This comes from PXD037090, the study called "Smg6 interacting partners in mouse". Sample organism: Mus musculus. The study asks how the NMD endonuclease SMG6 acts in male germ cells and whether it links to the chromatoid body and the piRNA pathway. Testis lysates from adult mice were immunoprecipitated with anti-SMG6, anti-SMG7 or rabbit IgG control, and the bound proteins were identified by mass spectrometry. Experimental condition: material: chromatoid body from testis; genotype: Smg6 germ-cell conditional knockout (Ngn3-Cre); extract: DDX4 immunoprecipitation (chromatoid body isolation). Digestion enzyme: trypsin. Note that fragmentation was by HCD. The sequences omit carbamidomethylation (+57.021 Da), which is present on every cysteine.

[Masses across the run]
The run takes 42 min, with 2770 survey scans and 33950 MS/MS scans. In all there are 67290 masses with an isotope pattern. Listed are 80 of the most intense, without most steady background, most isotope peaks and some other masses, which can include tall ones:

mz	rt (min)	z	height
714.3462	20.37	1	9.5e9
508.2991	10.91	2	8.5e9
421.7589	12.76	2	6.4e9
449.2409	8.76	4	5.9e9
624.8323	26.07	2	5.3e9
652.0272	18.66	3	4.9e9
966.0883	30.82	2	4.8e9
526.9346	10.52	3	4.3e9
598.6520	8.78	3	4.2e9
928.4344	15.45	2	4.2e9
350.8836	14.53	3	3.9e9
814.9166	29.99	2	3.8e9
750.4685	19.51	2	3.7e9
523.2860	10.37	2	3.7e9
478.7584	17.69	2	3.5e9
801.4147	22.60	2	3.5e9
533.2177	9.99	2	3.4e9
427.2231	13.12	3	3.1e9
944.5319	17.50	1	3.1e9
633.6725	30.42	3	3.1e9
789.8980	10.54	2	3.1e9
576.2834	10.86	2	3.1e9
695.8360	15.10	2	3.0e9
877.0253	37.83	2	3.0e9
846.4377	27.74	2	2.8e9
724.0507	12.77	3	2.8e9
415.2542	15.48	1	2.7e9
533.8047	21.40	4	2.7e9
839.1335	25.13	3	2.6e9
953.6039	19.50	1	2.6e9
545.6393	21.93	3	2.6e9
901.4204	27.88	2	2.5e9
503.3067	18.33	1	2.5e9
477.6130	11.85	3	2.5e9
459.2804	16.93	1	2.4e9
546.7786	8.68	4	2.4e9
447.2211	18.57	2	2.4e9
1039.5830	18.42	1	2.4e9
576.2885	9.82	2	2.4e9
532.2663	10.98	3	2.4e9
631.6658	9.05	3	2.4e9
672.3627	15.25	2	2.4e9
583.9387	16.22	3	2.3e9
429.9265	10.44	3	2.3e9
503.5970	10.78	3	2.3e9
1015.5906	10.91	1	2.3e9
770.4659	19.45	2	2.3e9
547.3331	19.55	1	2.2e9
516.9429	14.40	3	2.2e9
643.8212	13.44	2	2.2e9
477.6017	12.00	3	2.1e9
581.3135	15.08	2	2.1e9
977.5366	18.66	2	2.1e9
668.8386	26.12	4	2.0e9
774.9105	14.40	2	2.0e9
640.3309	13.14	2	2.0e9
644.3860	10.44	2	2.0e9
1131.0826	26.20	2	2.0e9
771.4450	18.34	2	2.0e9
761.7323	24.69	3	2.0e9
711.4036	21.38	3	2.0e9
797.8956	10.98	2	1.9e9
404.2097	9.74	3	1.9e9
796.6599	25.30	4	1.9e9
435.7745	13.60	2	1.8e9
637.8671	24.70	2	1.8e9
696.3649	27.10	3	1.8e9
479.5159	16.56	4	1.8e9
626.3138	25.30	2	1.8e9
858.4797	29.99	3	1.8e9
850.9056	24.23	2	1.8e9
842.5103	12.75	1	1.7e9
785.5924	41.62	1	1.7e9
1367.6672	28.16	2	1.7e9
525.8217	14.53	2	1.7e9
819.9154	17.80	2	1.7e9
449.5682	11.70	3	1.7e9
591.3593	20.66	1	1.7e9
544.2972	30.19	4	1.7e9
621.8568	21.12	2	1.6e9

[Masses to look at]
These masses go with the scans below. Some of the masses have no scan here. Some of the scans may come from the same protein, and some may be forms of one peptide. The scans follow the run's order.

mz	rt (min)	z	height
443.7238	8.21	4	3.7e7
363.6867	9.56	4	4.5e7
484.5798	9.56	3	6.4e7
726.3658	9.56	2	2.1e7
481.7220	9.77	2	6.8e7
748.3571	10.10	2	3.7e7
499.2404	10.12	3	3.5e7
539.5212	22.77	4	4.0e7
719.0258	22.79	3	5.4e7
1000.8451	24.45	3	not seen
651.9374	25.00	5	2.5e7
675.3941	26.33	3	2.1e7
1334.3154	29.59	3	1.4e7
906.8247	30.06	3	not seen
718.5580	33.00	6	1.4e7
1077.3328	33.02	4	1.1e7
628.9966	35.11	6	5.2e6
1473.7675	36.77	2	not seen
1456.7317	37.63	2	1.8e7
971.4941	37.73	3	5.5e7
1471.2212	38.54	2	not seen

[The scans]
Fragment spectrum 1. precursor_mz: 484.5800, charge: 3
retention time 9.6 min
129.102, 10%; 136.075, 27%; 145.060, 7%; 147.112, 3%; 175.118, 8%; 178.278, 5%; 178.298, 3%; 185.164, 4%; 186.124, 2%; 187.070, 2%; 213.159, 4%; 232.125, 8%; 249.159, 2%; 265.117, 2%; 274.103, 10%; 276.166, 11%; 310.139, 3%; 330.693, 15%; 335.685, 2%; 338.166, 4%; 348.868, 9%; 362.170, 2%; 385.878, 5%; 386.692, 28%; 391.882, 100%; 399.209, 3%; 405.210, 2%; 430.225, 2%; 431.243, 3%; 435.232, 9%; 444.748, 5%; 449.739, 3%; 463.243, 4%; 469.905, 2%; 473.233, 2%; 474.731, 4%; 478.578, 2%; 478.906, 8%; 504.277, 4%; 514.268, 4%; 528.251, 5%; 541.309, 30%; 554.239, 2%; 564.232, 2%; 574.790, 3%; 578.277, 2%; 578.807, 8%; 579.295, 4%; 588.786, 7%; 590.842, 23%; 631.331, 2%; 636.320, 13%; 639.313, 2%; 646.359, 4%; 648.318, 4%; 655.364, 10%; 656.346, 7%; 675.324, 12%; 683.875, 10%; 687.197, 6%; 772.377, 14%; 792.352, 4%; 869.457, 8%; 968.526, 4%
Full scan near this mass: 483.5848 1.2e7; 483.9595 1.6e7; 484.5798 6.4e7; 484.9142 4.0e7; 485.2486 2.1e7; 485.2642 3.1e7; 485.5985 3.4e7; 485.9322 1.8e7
Best match: YDERIDRVETR, 0.99
Source protein: Cytoplasmic dynein 1 heavy chain 1 (Dync1h1, Q9JHU4)
Peak assignments: 391.882 y9³⁺; 136.075 imm Y; 330.693 y5²⁺; 636.320 y10-NH3²⁺; 276.166 y2; 348.868 y8³⁺; 578.807 y9-NH3²⁺; 175.118 y1; 478.906 precursor-NH3³⁺; 588.786 b9²⁺; 444.748 y7²⁺; 792.352 b6; 474.731 b7²⁺; 504.277 y4; 405.210 y3; 478.578 precursor-H2O³⁺; 430.225 y10³⁺; 639.313 b10²⁺

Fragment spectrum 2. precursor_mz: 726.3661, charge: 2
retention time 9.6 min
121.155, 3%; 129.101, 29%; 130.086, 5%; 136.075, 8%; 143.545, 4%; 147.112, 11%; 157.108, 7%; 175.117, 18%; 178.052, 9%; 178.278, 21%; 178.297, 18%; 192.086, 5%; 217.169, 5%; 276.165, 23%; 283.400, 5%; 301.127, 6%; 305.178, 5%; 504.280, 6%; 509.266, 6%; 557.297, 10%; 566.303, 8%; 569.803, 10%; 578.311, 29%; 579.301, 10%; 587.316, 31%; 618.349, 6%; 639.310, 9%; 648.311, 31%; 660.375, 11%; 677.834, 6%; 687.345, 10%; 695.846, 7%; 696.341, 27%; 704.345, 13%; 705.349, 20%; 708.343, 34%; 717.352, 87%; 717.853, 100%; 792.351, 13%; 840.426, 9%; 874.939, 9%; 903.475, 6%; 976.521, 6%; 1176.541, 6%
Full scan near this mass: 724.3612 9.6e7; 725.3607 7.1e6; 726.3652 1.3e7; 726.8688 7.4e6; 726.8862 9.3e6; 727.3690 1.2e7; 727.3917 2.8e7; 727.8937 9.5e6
The same neutral mass as scan 1, at another charge and at about the same time. Recurring here: that scan's b6, b10²⁺, y1, y2 and y4.
Best match: YDERIDRVETR, 0.98
Source protein: Cytoplasmic dynein 1 heavy chain 1 (Dync1h1, Q9JHU4)
Peak assignments: 717.853 precursor-NH3²⁺; 717.352 precursor-H2O²⁺; 587.316 y9²⁺; 578.311 y9-H2O²⁺; 276.165 y2; 175.117 y1; 792.351 b6; 660.375 y5; 639.310 b10²⁺; 136.075 imm Y; 157.108 y1-H2O; 1176.541 b9; 504.280 y4

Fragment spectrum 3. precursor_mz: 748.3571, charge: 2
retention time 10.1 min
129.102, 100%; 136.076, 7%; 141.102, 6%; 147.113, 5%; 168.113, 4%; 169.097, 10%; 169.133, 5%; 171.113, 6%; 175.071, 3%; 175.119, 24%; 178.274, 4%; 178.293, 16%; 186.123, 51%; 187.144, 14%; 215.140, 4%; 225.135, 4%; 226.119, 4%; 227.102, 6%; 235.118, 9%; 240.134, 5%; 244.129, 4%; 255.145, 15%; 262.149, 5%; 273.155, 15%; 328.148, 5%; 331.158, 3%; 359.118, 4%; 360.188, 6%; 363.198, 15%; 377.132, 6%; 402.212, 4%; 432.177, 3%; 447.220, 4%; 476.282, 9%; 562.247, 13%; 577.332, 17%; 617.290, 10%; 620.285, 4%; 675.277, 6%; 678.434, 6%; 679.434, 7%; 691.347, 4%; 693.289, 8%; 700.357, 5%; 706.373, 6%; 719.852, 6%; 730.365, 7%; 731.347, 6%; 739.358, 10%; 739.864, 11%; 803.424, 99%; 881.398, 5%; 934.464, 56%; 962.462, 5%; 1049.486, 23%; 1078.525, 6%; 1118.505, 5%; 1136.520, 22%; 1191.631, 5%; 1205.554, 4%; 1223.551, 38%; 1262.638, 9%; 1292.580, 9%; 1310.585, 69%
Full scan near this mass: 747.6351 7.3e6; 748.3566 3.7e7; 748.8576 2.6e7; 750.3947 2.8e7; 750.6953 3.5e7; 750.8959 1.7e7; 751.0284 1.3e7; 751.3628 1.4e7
Best match: GKSSSDMPETITSR, 0.99
Source protein: Signal peptide peptidase (Hm13, Q9D8V0)
Peak assignments: 803.424 y7; 1310.585 y12; 934.464 y8; 186.123 b2; 1223.551 y11; 175.119 y1; 1049.486 y9; 1136.520 y10; 577.332 y5; 363.198 y3; 273.155 b3; 255.145 b3-H2O; 187.144 int TI-CO; 562.247 b6; 739.864 precursor-H2O²⁺ isotope; 739.358 precursor-H2O²⁺; 169.097 b2-NH3; 1292.580 y12-H2O; 476.282 y4; 693.289 b7; 377.132 int SSSD; 227.102 int PE; 675.277 b7-H2O; 360.188 b4; 719.852 y13²⁺; 706.373 y6; 328.148 int PET; 262.149 y2; 1118.505 y10-H2O; 215.140 int TI; 447.220 b5; 1205.554 y11-H2O; 402.212 y7²⁺; 168.113 b2-H2O; 175.071 int SS

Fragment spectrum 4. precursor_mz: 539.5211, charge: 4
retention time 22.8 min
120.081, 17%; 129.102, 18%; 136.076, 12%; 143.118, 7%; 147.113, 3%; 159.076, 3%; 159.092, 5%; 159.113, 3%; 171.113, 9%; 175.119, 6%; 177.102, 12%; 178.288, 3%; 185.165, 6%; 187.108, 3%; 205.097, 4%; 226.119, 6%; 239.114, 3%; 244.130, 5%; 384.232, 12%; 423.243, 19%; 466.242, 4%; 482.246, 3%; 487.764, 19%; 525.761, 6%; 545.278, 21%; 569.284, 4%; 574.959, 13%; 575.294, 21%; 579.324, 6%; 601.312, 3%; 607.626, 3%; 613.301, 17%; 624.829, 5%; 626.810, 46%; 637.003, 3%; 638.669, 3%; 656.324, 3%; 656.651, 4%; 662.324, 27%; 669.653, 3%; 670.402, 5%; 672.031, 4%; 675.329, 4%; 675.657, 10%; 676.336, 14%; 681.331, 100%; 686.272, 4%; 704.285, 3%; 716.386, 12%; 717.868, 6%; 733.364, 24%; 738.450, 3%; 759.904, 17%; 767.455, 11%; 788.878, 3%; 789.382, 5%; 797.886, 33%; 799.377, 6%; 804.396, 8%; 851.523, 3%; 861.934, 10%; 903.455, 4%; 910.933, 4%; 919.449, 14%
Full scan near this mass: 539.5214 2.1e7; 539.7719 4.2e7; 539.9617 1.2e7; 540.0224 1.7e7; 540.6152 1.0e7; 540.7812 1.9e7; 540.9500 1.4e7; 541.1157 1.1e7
Best match: LGFDKENVYDELRQCIR, 0.99
Source protein: SWI/SNF-related matrix-associated actin-dependent regulator of chromatin subfamily A member 5 (Smarca5, Q91ZW3)
Peak assignments: 681.331 y16³⁺; 626.810 y9²⁺; 797.886 y12²⁺; 662.324 y15³⁺; 733.364 y11²⁺; 575.294 y13³⁺ isotope; 545.278 y8²⁺; 487.764 y7²⁺; 423.243 y6²⁺; 613.301 y14³⁺; 120.081 imm F; 919.449 y14²⁺; 574.959 y13³⁺; 177.102 int GF-CO; 136.076 imm Y; 861.934 y13²⁺; 171.113 b2; 804.396 b7; 143.118 a2; 175.119 y1; 244.130 int DK; 789.382 y12-H2O²⁺ isotope; 205.097 int GF; 903.455 b8; 910.933 y14-NH3²⁺; 788.878 y12-H2O²⁺

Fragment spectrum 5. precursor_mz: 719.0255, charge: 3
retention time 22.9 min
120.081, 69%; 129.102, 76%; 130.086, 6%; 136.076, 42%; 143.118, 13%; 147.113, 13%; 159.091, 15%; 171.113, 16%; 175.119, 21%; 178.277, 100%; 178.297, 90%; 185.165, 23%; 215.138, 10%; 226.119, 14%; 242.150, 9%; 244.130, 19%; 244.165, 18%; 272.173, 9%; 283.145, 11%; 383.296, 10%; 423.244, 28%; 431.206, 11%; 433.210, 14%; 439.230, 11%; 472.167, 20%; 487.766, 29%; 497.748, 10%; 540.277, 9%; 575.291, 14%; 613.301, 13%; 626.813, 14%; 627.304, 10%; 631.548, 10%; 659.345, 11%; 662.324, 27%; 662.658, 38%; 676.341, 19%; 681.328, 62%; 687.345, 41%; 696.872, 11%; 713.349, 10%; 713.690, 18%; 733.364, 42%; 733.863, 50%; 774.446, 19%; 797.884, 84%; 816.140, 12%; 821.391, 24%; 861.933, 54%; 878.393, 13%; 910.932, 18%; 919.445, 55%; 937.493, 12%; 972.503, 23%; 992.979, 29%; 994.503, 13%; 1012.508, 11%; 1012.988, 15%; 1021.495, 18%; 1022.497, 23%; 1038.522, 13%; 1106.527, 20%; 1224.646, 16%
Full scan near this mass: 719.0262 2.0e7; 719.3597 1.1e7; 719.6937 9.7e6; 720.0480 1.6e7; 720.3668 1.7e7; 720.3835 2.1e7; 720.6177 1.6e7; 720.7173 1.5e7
Same neutral mass as scan 4, in a different charge state and at about the same time. Recurring here: that scan's y9²⁺, y11²⁺, y12²⁺, y13²⁺, y14²⁺, y14³⁺, y15³⁺ and y16³⁺.
Best match: LGFDKENVYDELRQCIR, 0.99
Source protein: SWI/SNF-related matrix-associated actin-dependent regulator of chromatin subfamily A member 5 (Smarca5, Q91ZW3)
Peak assignments: 797.884 y12²⁺; 120.081 imm F; 681.328 y16³⁺; 919.445 y14²⁺; 861.933 y13²⁺; 733.863 y11²⁺ isotope; 136.076 imm Y; 733.364 y11²⁺; 662.658 y15³⁺ isotope; 992.979 y15²⁺; 487.766 y7²⁺; 423.244 y6²⁺; 662.324 y15³⁺; 175.119 y1; 676.341 y10²⁺; 910.932 y14-NH3²⁺; 1021.495 y16²⁺; 171.113 b2; 1012.988 y16-NH3²⁺; 433.210 b4; 626.813 y9²⁺; 143.118 a2; 613.301 y14³⁺; 431.206 y3-NH3; 713.349 precursor-NH3³⁺

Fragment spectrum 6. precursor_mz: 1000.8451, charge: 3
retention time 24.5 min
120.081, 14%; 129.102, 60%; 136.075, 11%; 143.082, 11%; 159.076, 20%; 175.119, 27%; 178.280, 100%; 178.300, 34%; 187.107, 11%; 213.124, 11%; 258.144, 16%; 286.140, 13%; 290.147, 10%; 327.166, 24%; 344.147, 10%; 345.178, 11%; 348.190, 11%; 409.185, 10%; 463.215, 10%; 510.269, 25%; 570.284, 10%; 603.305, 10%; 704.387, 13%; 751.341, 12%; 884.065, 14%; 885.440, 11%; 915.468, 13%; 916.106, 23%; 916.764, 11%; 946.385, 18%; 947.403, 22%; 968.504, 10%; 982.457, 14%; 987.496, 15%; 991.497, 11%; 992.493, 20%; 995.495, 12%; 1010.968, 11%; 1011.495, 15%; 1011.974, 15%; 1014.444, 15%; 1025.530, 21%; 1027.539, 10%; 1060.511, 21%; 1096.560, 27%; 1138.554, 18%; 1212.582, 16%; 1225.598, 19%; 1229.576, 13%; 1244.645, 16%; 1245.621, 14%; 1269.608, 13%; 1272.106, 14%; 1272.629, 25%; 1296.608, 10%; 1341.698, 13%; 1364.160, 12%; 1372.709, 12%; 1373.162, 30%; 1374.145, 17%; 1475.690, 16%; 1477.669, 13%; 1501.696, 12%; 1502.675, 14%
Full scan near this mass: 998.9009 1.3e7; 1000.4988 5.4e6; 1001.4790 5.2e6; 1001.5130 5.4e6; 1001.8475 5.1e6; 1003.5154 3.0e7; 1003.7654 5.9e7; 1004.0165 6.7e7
Best match: SAVSINDQLVKEGLASYEAGYTLKDNSK, 0.90
Source protein: RING finger protein 17 (Rnf17, Q99MV7)
Peak assignments: 129.102 y1-H2O; 1096.560 y10; 327.166 b4-H2O; 1025.530 y9; 159.076 b2; 1225.598 y11; 1475.690 y13; 258.144 b3; 987.496 y18²⁺; 704.387 y6; 1341.698 b13; 345.178 b4; 348.190 y3; 136.075 imm Y; 1027.539 b10; 463.215 y4; 968.504 y8

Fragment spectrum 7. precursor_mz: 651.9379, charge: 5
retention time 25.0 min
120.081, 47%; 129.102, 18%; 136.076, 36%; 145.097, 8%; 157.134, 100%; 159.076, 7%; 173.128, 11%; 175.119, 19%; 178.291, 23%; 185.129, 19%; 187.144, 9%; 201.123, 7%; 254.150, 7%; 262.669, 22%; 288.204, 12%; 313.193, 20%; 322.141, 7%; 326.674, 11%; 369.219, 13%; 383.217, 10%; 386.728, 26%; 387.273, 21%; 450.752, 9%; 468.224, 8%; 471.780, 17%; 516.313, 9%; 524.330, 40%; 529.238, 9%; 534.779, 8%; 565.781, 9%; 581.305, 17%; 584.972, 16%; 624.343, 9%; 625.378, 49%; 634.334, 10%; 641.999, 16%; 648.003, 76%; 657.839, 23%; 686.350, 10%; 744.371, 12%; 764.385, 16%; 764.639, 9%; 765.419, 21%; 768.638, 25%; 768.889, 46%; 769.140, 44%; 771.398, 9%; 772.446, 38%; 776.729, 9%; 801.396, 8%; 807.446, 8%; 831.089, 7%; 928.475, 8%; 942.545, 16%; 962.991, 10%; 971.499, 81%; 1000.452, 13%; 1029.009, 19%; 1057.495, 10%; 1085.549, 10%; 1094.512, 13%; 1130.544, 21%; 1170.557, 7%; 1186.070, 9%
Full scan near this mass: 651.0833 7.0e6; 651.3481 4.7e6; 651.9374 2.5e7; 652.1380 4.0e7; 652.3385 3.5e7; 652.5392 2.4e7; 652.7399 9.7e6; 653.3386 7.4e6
Best match: AISKDHLYGTLDPNTREWTDGLFTHVLR, 0.99
Source protein: Cytoplasmic dynein 1 heavy chain 1 (Dync1h1, Q9JHU4)
Peak assignments: 157.134 a2; 971.499 y16²⁺; 648.003 y16³⁺; 625.378 y5; 120.081 imm F; 524.330 y4; 772.446 y6; 136.076 imm Y; 386.728 y6²⁺; 657.839 b12²⁺; 262.669 y4²⁺; 387.273 y3; 765.419 b7; 313.193 y5²⁺; 185.129 b2; 1029.009 y17²⁺; 175.119 y1; 471.780 y8²⁺; 942.545 y8; 288.204 y2; 173.128 int IS-CO; 326.674 b6²⁺; 383.217 b7²⁺; 962.991 y16-NH3²⁺; 1085.549 y18²⁺; 686.350 y17³⁺; 634.334 b6-H2O; 1186.070 b21²⁺; 529.238 int DHLY; 776.729 y20³⁺; 534.779 b10-H2O²⁺; 468.224 int SKDH; 159.076 int GT; 831.089 y21³⁺; 254.150 b3-H2O; 322.141 int YGT; 201.123 int IS

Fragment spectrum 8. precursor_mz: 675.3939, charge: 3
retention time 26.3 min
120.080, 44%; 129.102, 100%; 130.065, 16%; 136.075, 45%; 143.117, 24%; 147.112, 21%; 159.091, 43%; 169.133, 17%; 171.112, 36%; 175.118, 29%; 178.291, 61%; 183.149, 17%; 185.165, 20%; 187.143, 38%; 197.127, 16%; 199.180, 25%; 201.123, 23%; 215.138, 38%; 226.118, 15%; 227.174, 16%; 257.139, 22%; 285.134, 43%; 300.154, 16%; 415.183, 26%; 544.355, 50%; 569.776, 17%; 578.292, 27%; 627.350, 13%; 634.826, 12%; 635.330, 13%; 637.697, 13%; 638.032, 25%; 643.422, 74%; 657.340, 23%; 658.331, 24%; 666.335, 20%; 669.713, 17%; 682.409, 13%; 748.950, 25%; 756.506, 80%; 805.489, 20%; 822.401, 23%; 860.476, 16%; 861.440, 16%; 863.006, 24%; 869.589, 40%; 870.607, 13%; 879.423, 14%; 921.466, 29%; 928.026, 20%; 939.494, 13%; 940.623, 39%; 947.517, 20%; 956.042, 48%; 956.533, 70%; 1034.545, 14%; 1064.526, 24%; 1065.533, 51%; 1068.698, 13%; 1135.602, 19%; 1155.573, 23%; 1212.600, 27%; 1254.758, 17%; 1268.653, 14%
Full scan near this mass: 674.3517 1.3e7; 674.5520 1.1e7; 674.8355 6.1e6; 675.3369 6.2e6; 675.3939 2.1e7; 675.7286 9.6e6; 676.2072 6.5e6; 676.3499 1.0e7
Best match: LGEDLNKWQALLVQIRK, 0.99
Source protein: Cytoplasmic dynein 1 heavy chain 1 (Dync1h1, Q9JHU4)
Peak assignments: 129.102 y1-H2O; 756.506 y6; 643.422 y5; 544.355 y4; 956.042 y16²⁺; 159.091 imm W; 869.589 y7; 940.623 y8; 171.112 b2; 578.292 b10²⁺; 415.183 b4; 638.032 y16³⁺ isotope; 748.950 y12²⁺; 199.180 int LL-CO; 143.117 a2; 863.006 y14²⁺; 1155.573 b10; 147.112 y1; 947.517 y16-NH3²⁺; 805.489 y13²⁺; 569.776 b10-NH3²⁺; 1254.758 y10; 669.713 precursor-NH3³⁺; 300.154 b3; 227.174 int LL; 1268.653 b11; 1068.698 y9; 637.697 y16³⁺; 635.330 b11²⁺ isotope; 634.826 b11²⁺

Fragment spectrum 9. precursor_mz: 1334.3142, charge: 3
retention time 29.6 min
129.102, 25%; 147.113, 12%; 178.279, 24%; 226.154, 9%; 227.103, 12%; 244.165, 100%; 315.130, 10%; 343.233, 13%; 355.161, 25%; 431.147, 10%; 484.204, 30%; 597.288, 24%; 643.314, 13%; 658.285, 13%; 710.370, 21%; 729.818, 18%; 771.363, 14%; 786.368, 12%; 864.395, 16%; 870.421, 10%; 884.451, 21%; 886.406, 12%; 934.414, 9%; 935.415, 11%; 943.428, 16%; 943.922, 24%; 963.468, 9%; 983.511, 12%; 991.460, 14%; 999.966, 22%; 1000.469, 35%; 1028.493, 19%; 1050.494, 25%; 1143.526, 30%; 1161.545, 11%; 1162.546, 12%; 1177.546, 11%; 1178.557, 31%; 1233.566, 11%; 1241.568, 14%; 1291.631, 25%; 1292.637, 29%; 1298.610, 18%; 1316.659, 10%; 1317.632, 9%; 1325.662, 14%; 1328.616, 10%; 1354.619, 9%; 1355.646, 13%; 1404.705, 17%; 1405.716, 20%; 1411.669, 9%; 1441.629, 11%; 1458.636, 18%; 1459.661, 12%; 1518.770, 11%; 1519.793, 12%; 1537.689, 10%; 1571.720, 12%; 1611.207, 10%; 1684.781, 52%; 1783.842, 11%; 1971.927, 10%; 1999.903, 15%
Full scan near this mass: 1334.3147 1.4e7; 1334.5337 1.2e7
Best match: EKEERGEAVDEGEIAENLPEQEILIQSVCETMVPK selected as M+2, 0.85; alternatively EKEERGEAVDEGEIAEN[Deamidated]LPEQEILIQSVCETMVPK selected as M+1, 0.10
Deamidation and a 13C precursor both add about 1 Da.
Source protein: Cytoplasmic dynein 1 heavy chain 1 (Dync1h1, Q9JHU4)
Peak assignments, assuming the first: 244.165 y2; 1000.469 b18²⁺ isotope; 1178.557 y10; 484.204 int PEQE; 1143.526 b10; 1292.637 y11 isotope; 355.161 int PEQ; 129.102 y1-H2O; 1291.631 y11; 1050.494 y9; 943.922 b17²⁺ isotope; 597.288 int PEQEI; 999.966 b18²⁺; 710.370 int PEQEIL; 1405.716 y12 isotope; 1028.493 b9; 729.818 b13²⁺; 1458.636 b13; 1404.705 y12; 864.395 y7; 943.428 b17²⁺; 1241.568 b22²⁺; 991.460 b18-NH3²⁺; 343.233 y3; 147.113 y1; 1571.720 b14; 786.368 b14²⁺; 886.406 b16²⁺; 1162.546 y10-NH3 isotope; 227.103 int PE; 1441.629 b13-NH3; 1161.545 y10-NH3; 315.130 int AEN; 934.414 b17-H2O²⁺; 963.468 y8; 226.154 y2-H2O

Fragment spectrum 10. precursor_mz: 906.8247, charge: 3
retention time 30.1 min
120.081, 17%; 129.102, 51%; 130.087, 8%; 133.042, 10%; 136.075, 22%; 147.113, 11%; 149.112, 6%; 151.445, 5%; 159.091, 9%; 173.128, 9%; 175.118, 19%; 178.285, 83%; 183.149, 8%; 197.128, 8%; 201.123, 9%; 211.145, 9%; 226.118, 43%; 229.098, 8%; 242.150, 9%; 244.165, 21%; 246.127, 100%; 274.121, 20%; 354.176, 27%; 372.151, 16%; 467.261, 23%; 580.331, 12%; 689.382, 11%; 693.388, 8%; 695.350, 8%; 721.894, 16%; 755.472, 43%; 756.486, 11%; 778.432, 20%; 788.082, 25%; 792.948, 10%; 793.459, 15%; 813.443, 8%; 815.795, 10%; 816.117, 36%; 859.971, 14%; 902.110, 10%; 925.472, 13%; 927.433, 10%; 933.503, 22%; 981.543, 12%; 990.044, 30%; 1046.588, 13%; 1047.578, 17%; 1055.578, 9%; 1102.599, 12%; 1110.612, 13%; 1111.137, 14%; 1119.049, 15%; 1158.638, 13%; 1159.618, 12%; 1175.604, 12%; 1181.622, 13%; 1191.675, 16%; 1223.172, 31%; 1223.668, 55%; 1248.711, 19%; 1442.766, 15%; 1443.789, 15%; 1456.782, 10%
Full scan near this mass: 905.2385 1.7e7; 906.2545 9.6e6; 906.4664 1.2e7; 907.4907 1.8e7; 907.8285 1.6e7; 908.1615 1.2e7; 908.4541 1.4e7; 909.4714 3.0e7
Best match: CLPQQIIFYIGHGELGHPAILVSR, 0.99
Source protein: GDH/6PGL endoplasmic bifunctional protein (H6pd, Q8CFX1)
Peak assignments: 246.127 a2; 1223.668 y22²⁺ isotope; 755.472 y7; 1223.172 y22²⁺; 990.044 y18²⁺; 354.176 int PQQ; 467.261 int LPQQ; 136.075 imm Y; 933.503 y17²⁺; 274.121 b2; 778.432 y15²⁺; 175.118 y1; 1248.711 y12; 120.081 imm F; 721.894 y14²⁺; 1191.675 y11; 1442.766 y14; 859.971 y16²⁺; 1110.612 y20²⁺; 1046.588 y19²⁺; 981.543 y18-NH3²⁺; 133.042 a1; 693.388 y13²⁺

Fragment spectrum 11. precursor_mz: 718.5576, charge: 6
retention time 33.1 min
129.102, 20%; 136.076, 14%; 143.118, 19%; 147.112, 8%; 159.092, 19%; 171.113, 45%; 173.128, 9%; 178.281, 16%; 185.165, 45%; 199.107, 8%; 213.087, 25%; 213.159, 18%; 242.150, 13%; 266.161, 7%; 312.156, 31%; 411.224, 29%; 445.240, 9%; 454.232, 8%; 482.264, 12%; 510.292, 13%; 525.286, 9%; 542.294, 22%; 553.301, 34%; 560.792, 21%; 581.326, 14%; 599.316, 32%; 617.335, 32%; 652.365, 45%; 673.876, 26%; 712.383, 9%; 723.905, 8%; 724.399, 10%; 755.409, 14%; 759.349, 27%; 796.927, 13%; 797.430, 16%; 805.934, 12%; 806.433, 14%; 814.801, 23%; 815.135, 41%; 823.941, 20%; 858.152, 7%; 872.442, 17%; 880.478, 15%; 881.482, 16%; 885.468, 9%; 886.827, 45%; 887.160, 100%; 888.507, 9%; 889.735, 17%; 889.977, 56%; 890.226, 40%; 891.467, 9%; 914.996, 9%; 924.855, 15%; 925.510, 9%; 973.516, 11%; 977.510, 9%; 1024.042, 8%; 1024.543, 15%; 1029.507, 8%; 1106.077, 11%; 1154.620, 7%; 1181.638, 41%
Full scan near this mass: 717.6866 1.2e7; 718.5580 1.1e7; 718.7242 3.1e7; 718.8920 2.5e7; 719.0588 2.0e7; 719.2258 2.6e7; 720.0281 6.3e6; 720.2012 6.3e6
Best match: VAAPDVVVPTLDTVRHEALLYTWLAEHKPLVLCGPPGSGK, 0.90
Source protein: Cytoplasmic dynein 1 heavy chain 1 (Dync1h1, Q9JHU4)
Peak assignments: 652.365 b7; 171.113 b2; 1181.638 y12; 553.301 b6; 599.316 y7; 312.156 int PDV; 411.224 int PDVV; 759.349 y8; 542.294 y6; 129.102 y1-H2O; 823.941 y16²⁺; 159.092 imm W; 143.118 a2; 872.442 y9; 1024.543 y19²⁺ isotope; 880.478 y17²⁺; 136.076 imm Y; 242.150 b3; 510.292 int PDVVV; 973.516 y18²⁺; 891.467 b17-H2O²⁺; 445.240 y5; 1024.042 y19²⁺; 147.112 y1; 454.232 b5; 723.905 y14²⁺

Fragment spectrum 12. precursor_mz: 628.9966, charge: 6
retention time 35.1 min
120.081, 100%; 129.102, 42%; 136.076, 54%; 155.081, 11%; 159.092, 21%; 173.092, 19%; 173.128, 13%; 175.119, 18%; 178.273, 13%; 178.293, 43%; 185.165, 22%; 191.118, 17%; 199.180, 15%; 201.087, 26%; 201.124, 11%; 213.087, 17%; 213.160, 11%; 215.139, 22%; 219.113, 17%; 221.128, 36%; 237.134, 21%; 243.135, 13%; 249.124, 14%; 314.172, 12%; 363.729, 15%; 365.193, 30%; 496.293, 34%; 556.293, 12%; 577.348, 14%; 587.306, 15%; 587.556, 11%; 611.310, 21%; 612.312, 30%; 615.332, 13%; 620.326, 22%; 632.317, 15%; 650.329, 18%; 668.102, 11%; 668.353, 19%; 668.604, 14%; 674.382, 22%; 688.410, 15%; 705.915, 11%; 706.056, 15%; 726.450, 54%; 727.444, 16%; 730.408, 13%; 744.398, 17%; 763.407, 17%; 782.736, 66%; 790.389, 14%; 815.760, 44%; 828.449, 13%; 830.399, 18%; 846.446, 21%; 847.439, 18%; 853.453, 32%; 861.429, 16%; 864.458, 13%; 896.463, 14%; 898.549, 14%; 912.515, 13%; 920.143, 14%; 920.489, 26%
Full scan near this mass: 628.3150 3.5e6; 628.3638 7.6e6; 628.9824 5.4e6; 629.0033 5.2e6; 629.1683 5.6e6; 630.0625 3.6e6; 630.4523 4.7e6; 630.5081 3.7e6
Best match: VHQPSTLTFAELVDDYEHYIKEGLEKPVEIIR, 0.99
Source protein: Probable ATP-dependent RNA helicase DDX20 (Ddx20, Q9JJY4)
Peak assignments: 120.081 imm F; 782.736 y19³⁺; 726.450 y6; 136.076 imm Y; 815.760 y20³⁺; 221.128 int TF-CO; 853.453 y21³⁺; 365.193 b3; 201.087 int AE; 185.165 int LV-CO; 215.139 int TL; 846.446 b8-H2O; 237.134 b2; 173.092 int AE-CO; 847.439 b8-NH3; 175.119 y1; 650.329 b6; 763.407 b7; 191.118 int FA-CO; 744.398 y18³⁺; 219.113 int FA; 632.317 b6-H2O; 363.729 y6²⁺; 706.056 y17³⁺; 896.463 y22³⁺; 920.143 y23³⁺; 577.348 y10²⁺; 249.124 int TF; 912.515 y15²⁺; 243.135 int EL; 864.458 b8; 314.172 int AEL; 213.160 int LV; 705.915 y12²⁺

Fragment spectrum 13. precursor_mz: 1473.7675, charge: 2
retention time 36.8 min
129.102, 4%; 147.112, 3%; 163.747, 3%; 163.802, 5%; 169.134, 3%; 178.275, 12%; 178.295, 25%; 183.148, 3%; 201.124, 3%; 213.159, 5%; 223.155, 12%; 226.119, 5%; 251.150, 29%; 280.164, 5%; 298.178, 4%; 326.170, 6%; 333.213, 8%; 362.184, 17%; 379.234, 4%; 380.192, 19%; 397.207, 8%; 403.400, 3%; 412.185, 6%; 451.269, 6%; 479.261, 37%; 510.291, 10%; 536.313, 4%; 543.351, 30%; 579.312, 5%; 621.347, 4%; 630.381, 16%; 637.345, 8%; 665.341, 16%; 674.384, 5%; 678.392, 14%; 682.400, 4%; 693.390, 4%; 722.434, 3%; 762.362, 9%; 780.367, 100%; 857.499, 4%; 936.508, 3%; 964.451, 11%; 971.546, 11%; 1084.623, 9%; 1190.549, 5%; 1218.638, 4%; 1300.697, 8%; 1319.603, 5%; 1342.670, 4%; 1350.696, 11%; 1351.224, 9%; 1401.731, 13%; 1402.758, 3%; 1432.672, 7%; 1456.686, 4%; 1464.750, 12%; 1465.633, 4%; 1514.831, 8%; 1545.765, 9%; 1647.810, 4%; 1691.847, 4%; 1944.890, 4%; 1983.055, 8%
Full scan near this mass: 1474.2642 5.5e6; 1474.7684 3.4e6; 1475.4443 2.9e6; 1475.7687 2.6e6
Best match: HLEVWDPSPEEIITSEINNLSPLSVK, 0.90
Source protein: RING finger protein 17 (Rnf17, Q99MV7)
Peak assignments: 780.367 b6; 479.261 b4; 543.351 y5; 251.150 b2; 380.192 b3; 362.184 b3-H2O; 630.381 y6; 665.341 b5; 1401.731 y13; 223.155 a2; 1464.750 precursor-H2O²⁺; 964.451 b8; 971.546 y9; 1084.623 y10; 762.362 b6-H2O; 1545.765 b13; 1514.831 y14; 1300.697 y12; 333.213 y3; 637.345 a5; 1983.055 y18; 1432.672 b12; 451.269 a4; 1319.603 b11; 1190.549 b10; 280.164 int LSP-H2O; 129.102 y1-H2O; 298.178 int LSP; 857.499 y8; 1342.670 b24-NH3²⁺; 147.112 y1; 201.124 int LS

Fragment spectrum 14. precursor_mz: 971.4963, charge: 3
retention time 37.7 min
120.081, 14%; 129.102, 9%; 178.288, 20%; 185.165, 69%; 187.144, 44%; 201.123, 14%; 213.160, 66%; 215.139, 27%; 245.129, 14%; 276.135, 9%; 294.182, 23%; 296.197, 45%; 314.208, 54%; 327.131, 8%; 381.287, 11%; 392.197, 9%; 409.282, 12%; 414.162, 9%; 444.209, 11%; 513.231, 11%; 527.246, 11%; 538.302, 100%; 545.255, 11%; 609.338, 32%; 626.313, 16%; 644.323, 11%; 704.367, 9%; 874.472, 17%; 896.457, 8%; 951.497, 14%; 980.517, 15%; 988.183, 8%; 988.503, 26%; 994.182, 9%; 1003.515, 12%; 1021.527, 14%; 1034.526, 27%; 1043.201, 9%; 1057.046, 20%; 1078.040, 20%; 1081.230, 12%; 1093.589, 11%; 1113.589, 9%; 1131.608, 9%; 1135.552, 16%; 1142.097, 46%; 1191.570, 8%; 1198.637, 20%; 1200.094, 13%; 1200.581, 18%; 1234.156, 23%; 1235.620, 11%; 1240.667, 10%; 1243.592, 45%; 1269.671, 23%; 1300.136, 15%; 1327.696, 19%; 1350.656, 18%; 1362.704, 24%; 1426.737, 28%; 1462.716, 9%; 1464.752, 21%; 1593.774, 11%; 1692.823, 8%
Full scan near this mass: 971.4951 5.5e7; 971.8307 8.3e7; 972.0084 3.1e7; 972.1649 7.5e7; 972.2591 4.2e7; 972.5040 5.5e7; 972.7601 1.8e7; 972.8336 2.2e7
Best match: VLTLSEDSPYETLHSFISNAVAPFFK, 0.99
Source protein: Cytoplasmic dynein 1 heavy chain 1 (Dync1h1, Q9JHU4)
Peak assignments: 538.302 y4; 185.165 a2; 213.160 b2; 314.208 b3; 1243.592 y22²⁺; 296.197 b3-H2O; 187.144 int LT-CO; 609.338 y5; 1034.526 y18²⁺; 215.139 int LT; 294.182 y2; 1464.752 y13; 1078.040 y19²⁺; 1327.696 y12; 1350.656 y24²⁺; 1135.552 y20²⁺; 1300.136 y23²⁺; 980.517 y9; 120.081 imm F; 201.123 int LS; 245.129 int PF; 1200.094 y21²⁺; 409.282 b4-H2O; 1093.589 y10; 1240.667 y11; 392.197 int PFF; 129.102 y1-H2O; 1191.570 y21-NH3²⁺

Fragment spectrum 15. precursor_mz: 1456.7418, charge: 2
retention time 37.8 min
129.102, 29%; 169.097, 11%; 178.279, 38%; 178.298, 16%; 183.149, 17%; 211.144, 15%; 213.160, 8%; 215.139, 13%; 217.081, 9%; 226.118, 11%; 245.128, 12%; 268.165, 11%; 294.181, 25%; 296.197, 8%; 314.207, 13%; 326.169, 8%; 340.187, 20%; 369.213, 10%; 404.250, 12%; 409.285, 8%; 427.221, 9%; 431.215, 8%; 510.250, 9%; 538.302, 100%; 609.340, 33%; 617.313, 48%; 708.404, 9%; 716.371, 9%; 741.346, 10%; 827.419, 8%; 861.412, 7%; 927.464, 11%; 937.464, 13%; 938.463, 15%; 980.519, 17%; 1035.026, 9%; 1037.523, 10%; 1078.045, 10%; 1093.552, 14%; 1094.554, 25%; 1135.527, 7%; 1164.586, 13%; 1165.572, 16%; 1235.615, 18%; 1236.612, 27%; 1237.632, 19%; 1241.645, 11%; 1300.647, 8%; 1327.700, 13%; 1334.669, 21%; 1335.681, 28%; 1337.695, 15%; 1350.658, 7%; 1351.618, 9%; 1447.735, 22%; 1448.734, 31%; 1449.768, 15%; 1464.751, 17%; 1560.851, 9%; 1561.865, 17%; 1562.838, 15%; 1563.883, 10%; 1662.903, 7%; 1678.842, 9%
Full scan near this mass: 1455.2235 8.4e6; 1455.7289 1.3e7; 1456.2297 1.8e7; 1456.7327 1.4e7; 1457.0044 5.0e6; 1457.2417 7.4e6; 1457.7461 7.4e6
The same neutral mass as scan 14, at another charge and at about the same time. Shared peaks include scan 14's y2, y4, y5, y9, y12, y13, y19²⁺ and y24²⁺.
Best match: VLTLSEDSPYETLHSFISNAVAPFFK, 0.90
Source protein: Cytoplasmic dynein 1 heavy chain 1 (Dync1h1, Q9JHU4)
Peak assignments: 538.302 y4; 609.340 y5; 1448.734 b13; 129.102 y1-H2O; 1236.612 b23²⁺; 294.181 y2; 1447.735 precursor-H2O²⁺; 980.519 y9; 1464.751 y13; 1327.700 y12; 314.207 b3; 268.165 int VAP; 1078.045 y19²⁺; 708.404 y6; 296.197 b3-H2O; 213.160 b2; 409.285 b4-H2O; 431.215 int TLSE; 827.419 b8-H2O; 1350.658 y24²⁺

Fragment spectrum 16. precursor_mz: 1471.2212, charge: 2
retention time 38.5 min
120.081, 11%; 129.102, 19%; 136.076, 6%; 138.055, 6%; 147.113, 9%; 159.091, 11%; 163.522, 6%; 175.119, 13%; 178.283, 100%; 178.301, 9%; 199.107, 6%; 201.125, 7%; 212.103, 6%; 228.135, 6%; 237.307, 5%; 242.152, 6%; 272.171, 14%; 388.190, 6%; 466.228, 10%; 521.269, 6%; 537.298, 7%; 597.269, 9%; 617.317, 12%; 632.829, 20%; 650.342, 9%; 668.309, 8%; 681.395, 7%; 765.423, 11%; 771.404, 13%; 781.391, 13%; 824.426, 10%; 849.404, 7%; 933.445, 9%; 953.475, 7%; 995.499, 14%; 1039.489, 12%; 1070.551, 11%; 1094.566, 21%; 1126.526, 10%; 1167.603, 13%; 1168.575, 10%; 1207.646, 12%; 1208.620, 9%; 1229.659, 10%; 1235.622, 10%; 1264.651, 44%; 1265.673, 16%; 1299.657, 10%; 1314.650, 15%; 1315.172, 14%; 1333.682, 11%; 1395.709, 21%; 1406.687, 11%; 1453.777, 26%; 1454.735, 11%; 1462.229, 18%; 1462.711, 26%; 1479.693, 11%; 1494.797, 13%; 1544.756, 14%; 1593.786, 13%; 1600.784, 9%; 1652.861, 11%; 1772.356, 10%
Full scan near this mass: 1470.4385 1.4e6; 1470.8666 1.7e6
Best match: MPDGPVALEESYSAVMGIVTEVEQYVK, 0.99
Source protein: Cytoplasmic dynein 1 heavy chain 1 (Dync1h1, Q9JHU4)
Peak assignments: 1462.711 precursor-NH3²⁺; 1395.709 y12; 1094.566 y9; 129.102 y1-H2O; 1462.229 precursor-H2O²⁺; 995.499 y8; 781.391 b8; 1494.797 y13; 1039.489 b10; 1207.646 y10; 1652.861 y15; 765.423 y6; 1299.657 y24²⁺; 466.228 int PDGPV; 1126.526 b11; 597.269 b6; 147.113 y1; 668.309 b7; 537.298 y4; 136.076 imm Y

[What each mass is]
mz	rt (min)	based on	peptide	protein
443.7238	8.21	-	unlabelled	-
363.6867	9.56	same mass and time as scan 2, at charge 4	YDERIDRVETR	Dync1h1
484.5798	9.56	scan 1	YDERIDRVETR	Dync1h1
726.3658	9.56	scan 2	YDERIDRVETR	Dync1h1
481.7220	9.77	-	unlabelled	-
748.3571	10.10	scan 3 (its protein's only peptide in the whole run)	GKSSSDMPETITSR	Hm13 (rests on one peptide)
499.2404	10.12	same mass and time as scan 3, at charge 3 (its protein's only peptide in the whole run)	GKSSSDMPETITSR	Hm13 (rests on one peptide)
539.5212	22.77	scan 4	LGFDKENVYDELRQCIR	Smarca5
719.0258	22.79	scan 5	LGFDKENVYDELRQCIR	Smarca5
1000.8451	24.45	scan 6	SAVSINDQLVKEGLASYEAGYTLKDNSK	Rnf17
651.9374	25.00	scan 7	AISKDHLYGTLDPNTREWTDGLFTHVLR	Dync1h1
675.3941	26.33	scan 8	LGEDLNKWQALLVQIRK	Dync1h1
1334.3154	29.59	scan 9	EKEERGEAVDEGEIAENLPEQEILIQSVCETMVPK selected as M+2	Dync1h1
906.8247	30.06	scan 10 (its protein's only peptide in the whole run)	CLPQQIIFYIGHGELGHPAILVSR	H6pd (rests on one peptide)
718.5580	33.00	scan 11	VAAPDVVVPTLDTVRHEALLYTWLAEHKPLVLCGPPGSGK	Dync1h1
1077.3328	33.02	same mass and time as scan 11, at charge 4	VAAPDVVVPTLDTVRHEALLYTWLAEHKPLVLCGPPGSGK	Dync1h1
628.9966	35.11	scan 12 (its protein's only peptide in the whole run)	VHQPSTLTFAELVDDYEHYIKEGLEKPVEIIR	Ddx20 (rests on one peptide)
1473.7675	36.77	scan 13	HLEVWDPSPEEIITSEINNLSPLSVK	Rnf17
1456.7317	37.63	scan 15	VLTLSEDSPYETLHSFISNAVAPFFK	Dync1h1
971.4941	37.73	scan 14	VLTLSEDSPYETLHSFISNAVAPFFK	Dync1h1
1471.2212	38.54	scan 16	MPDGPVALEESYSAVMGIVTEVEQYVK	Dync1h1

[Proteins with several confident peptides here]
- Scans 1, 2, 7, 8, 9, 11, 14, 15 and 16: 7 peptides of Cytoplasmic dynein 1 heavy chain 1 (Dync1h1, Q9JHU4). These scans cover residues 135-160, 551-561, 1024-1050, 1070-1086, 2112-2146, 2256-2283 and 2560-2599 of its 4644 residues.
- Scans 6 and 13: 2 peptides of RING finger protein 17 (Rnf17, Q99MV7). These scans cover residues 872-899 and 901-926 of its 1640 residues.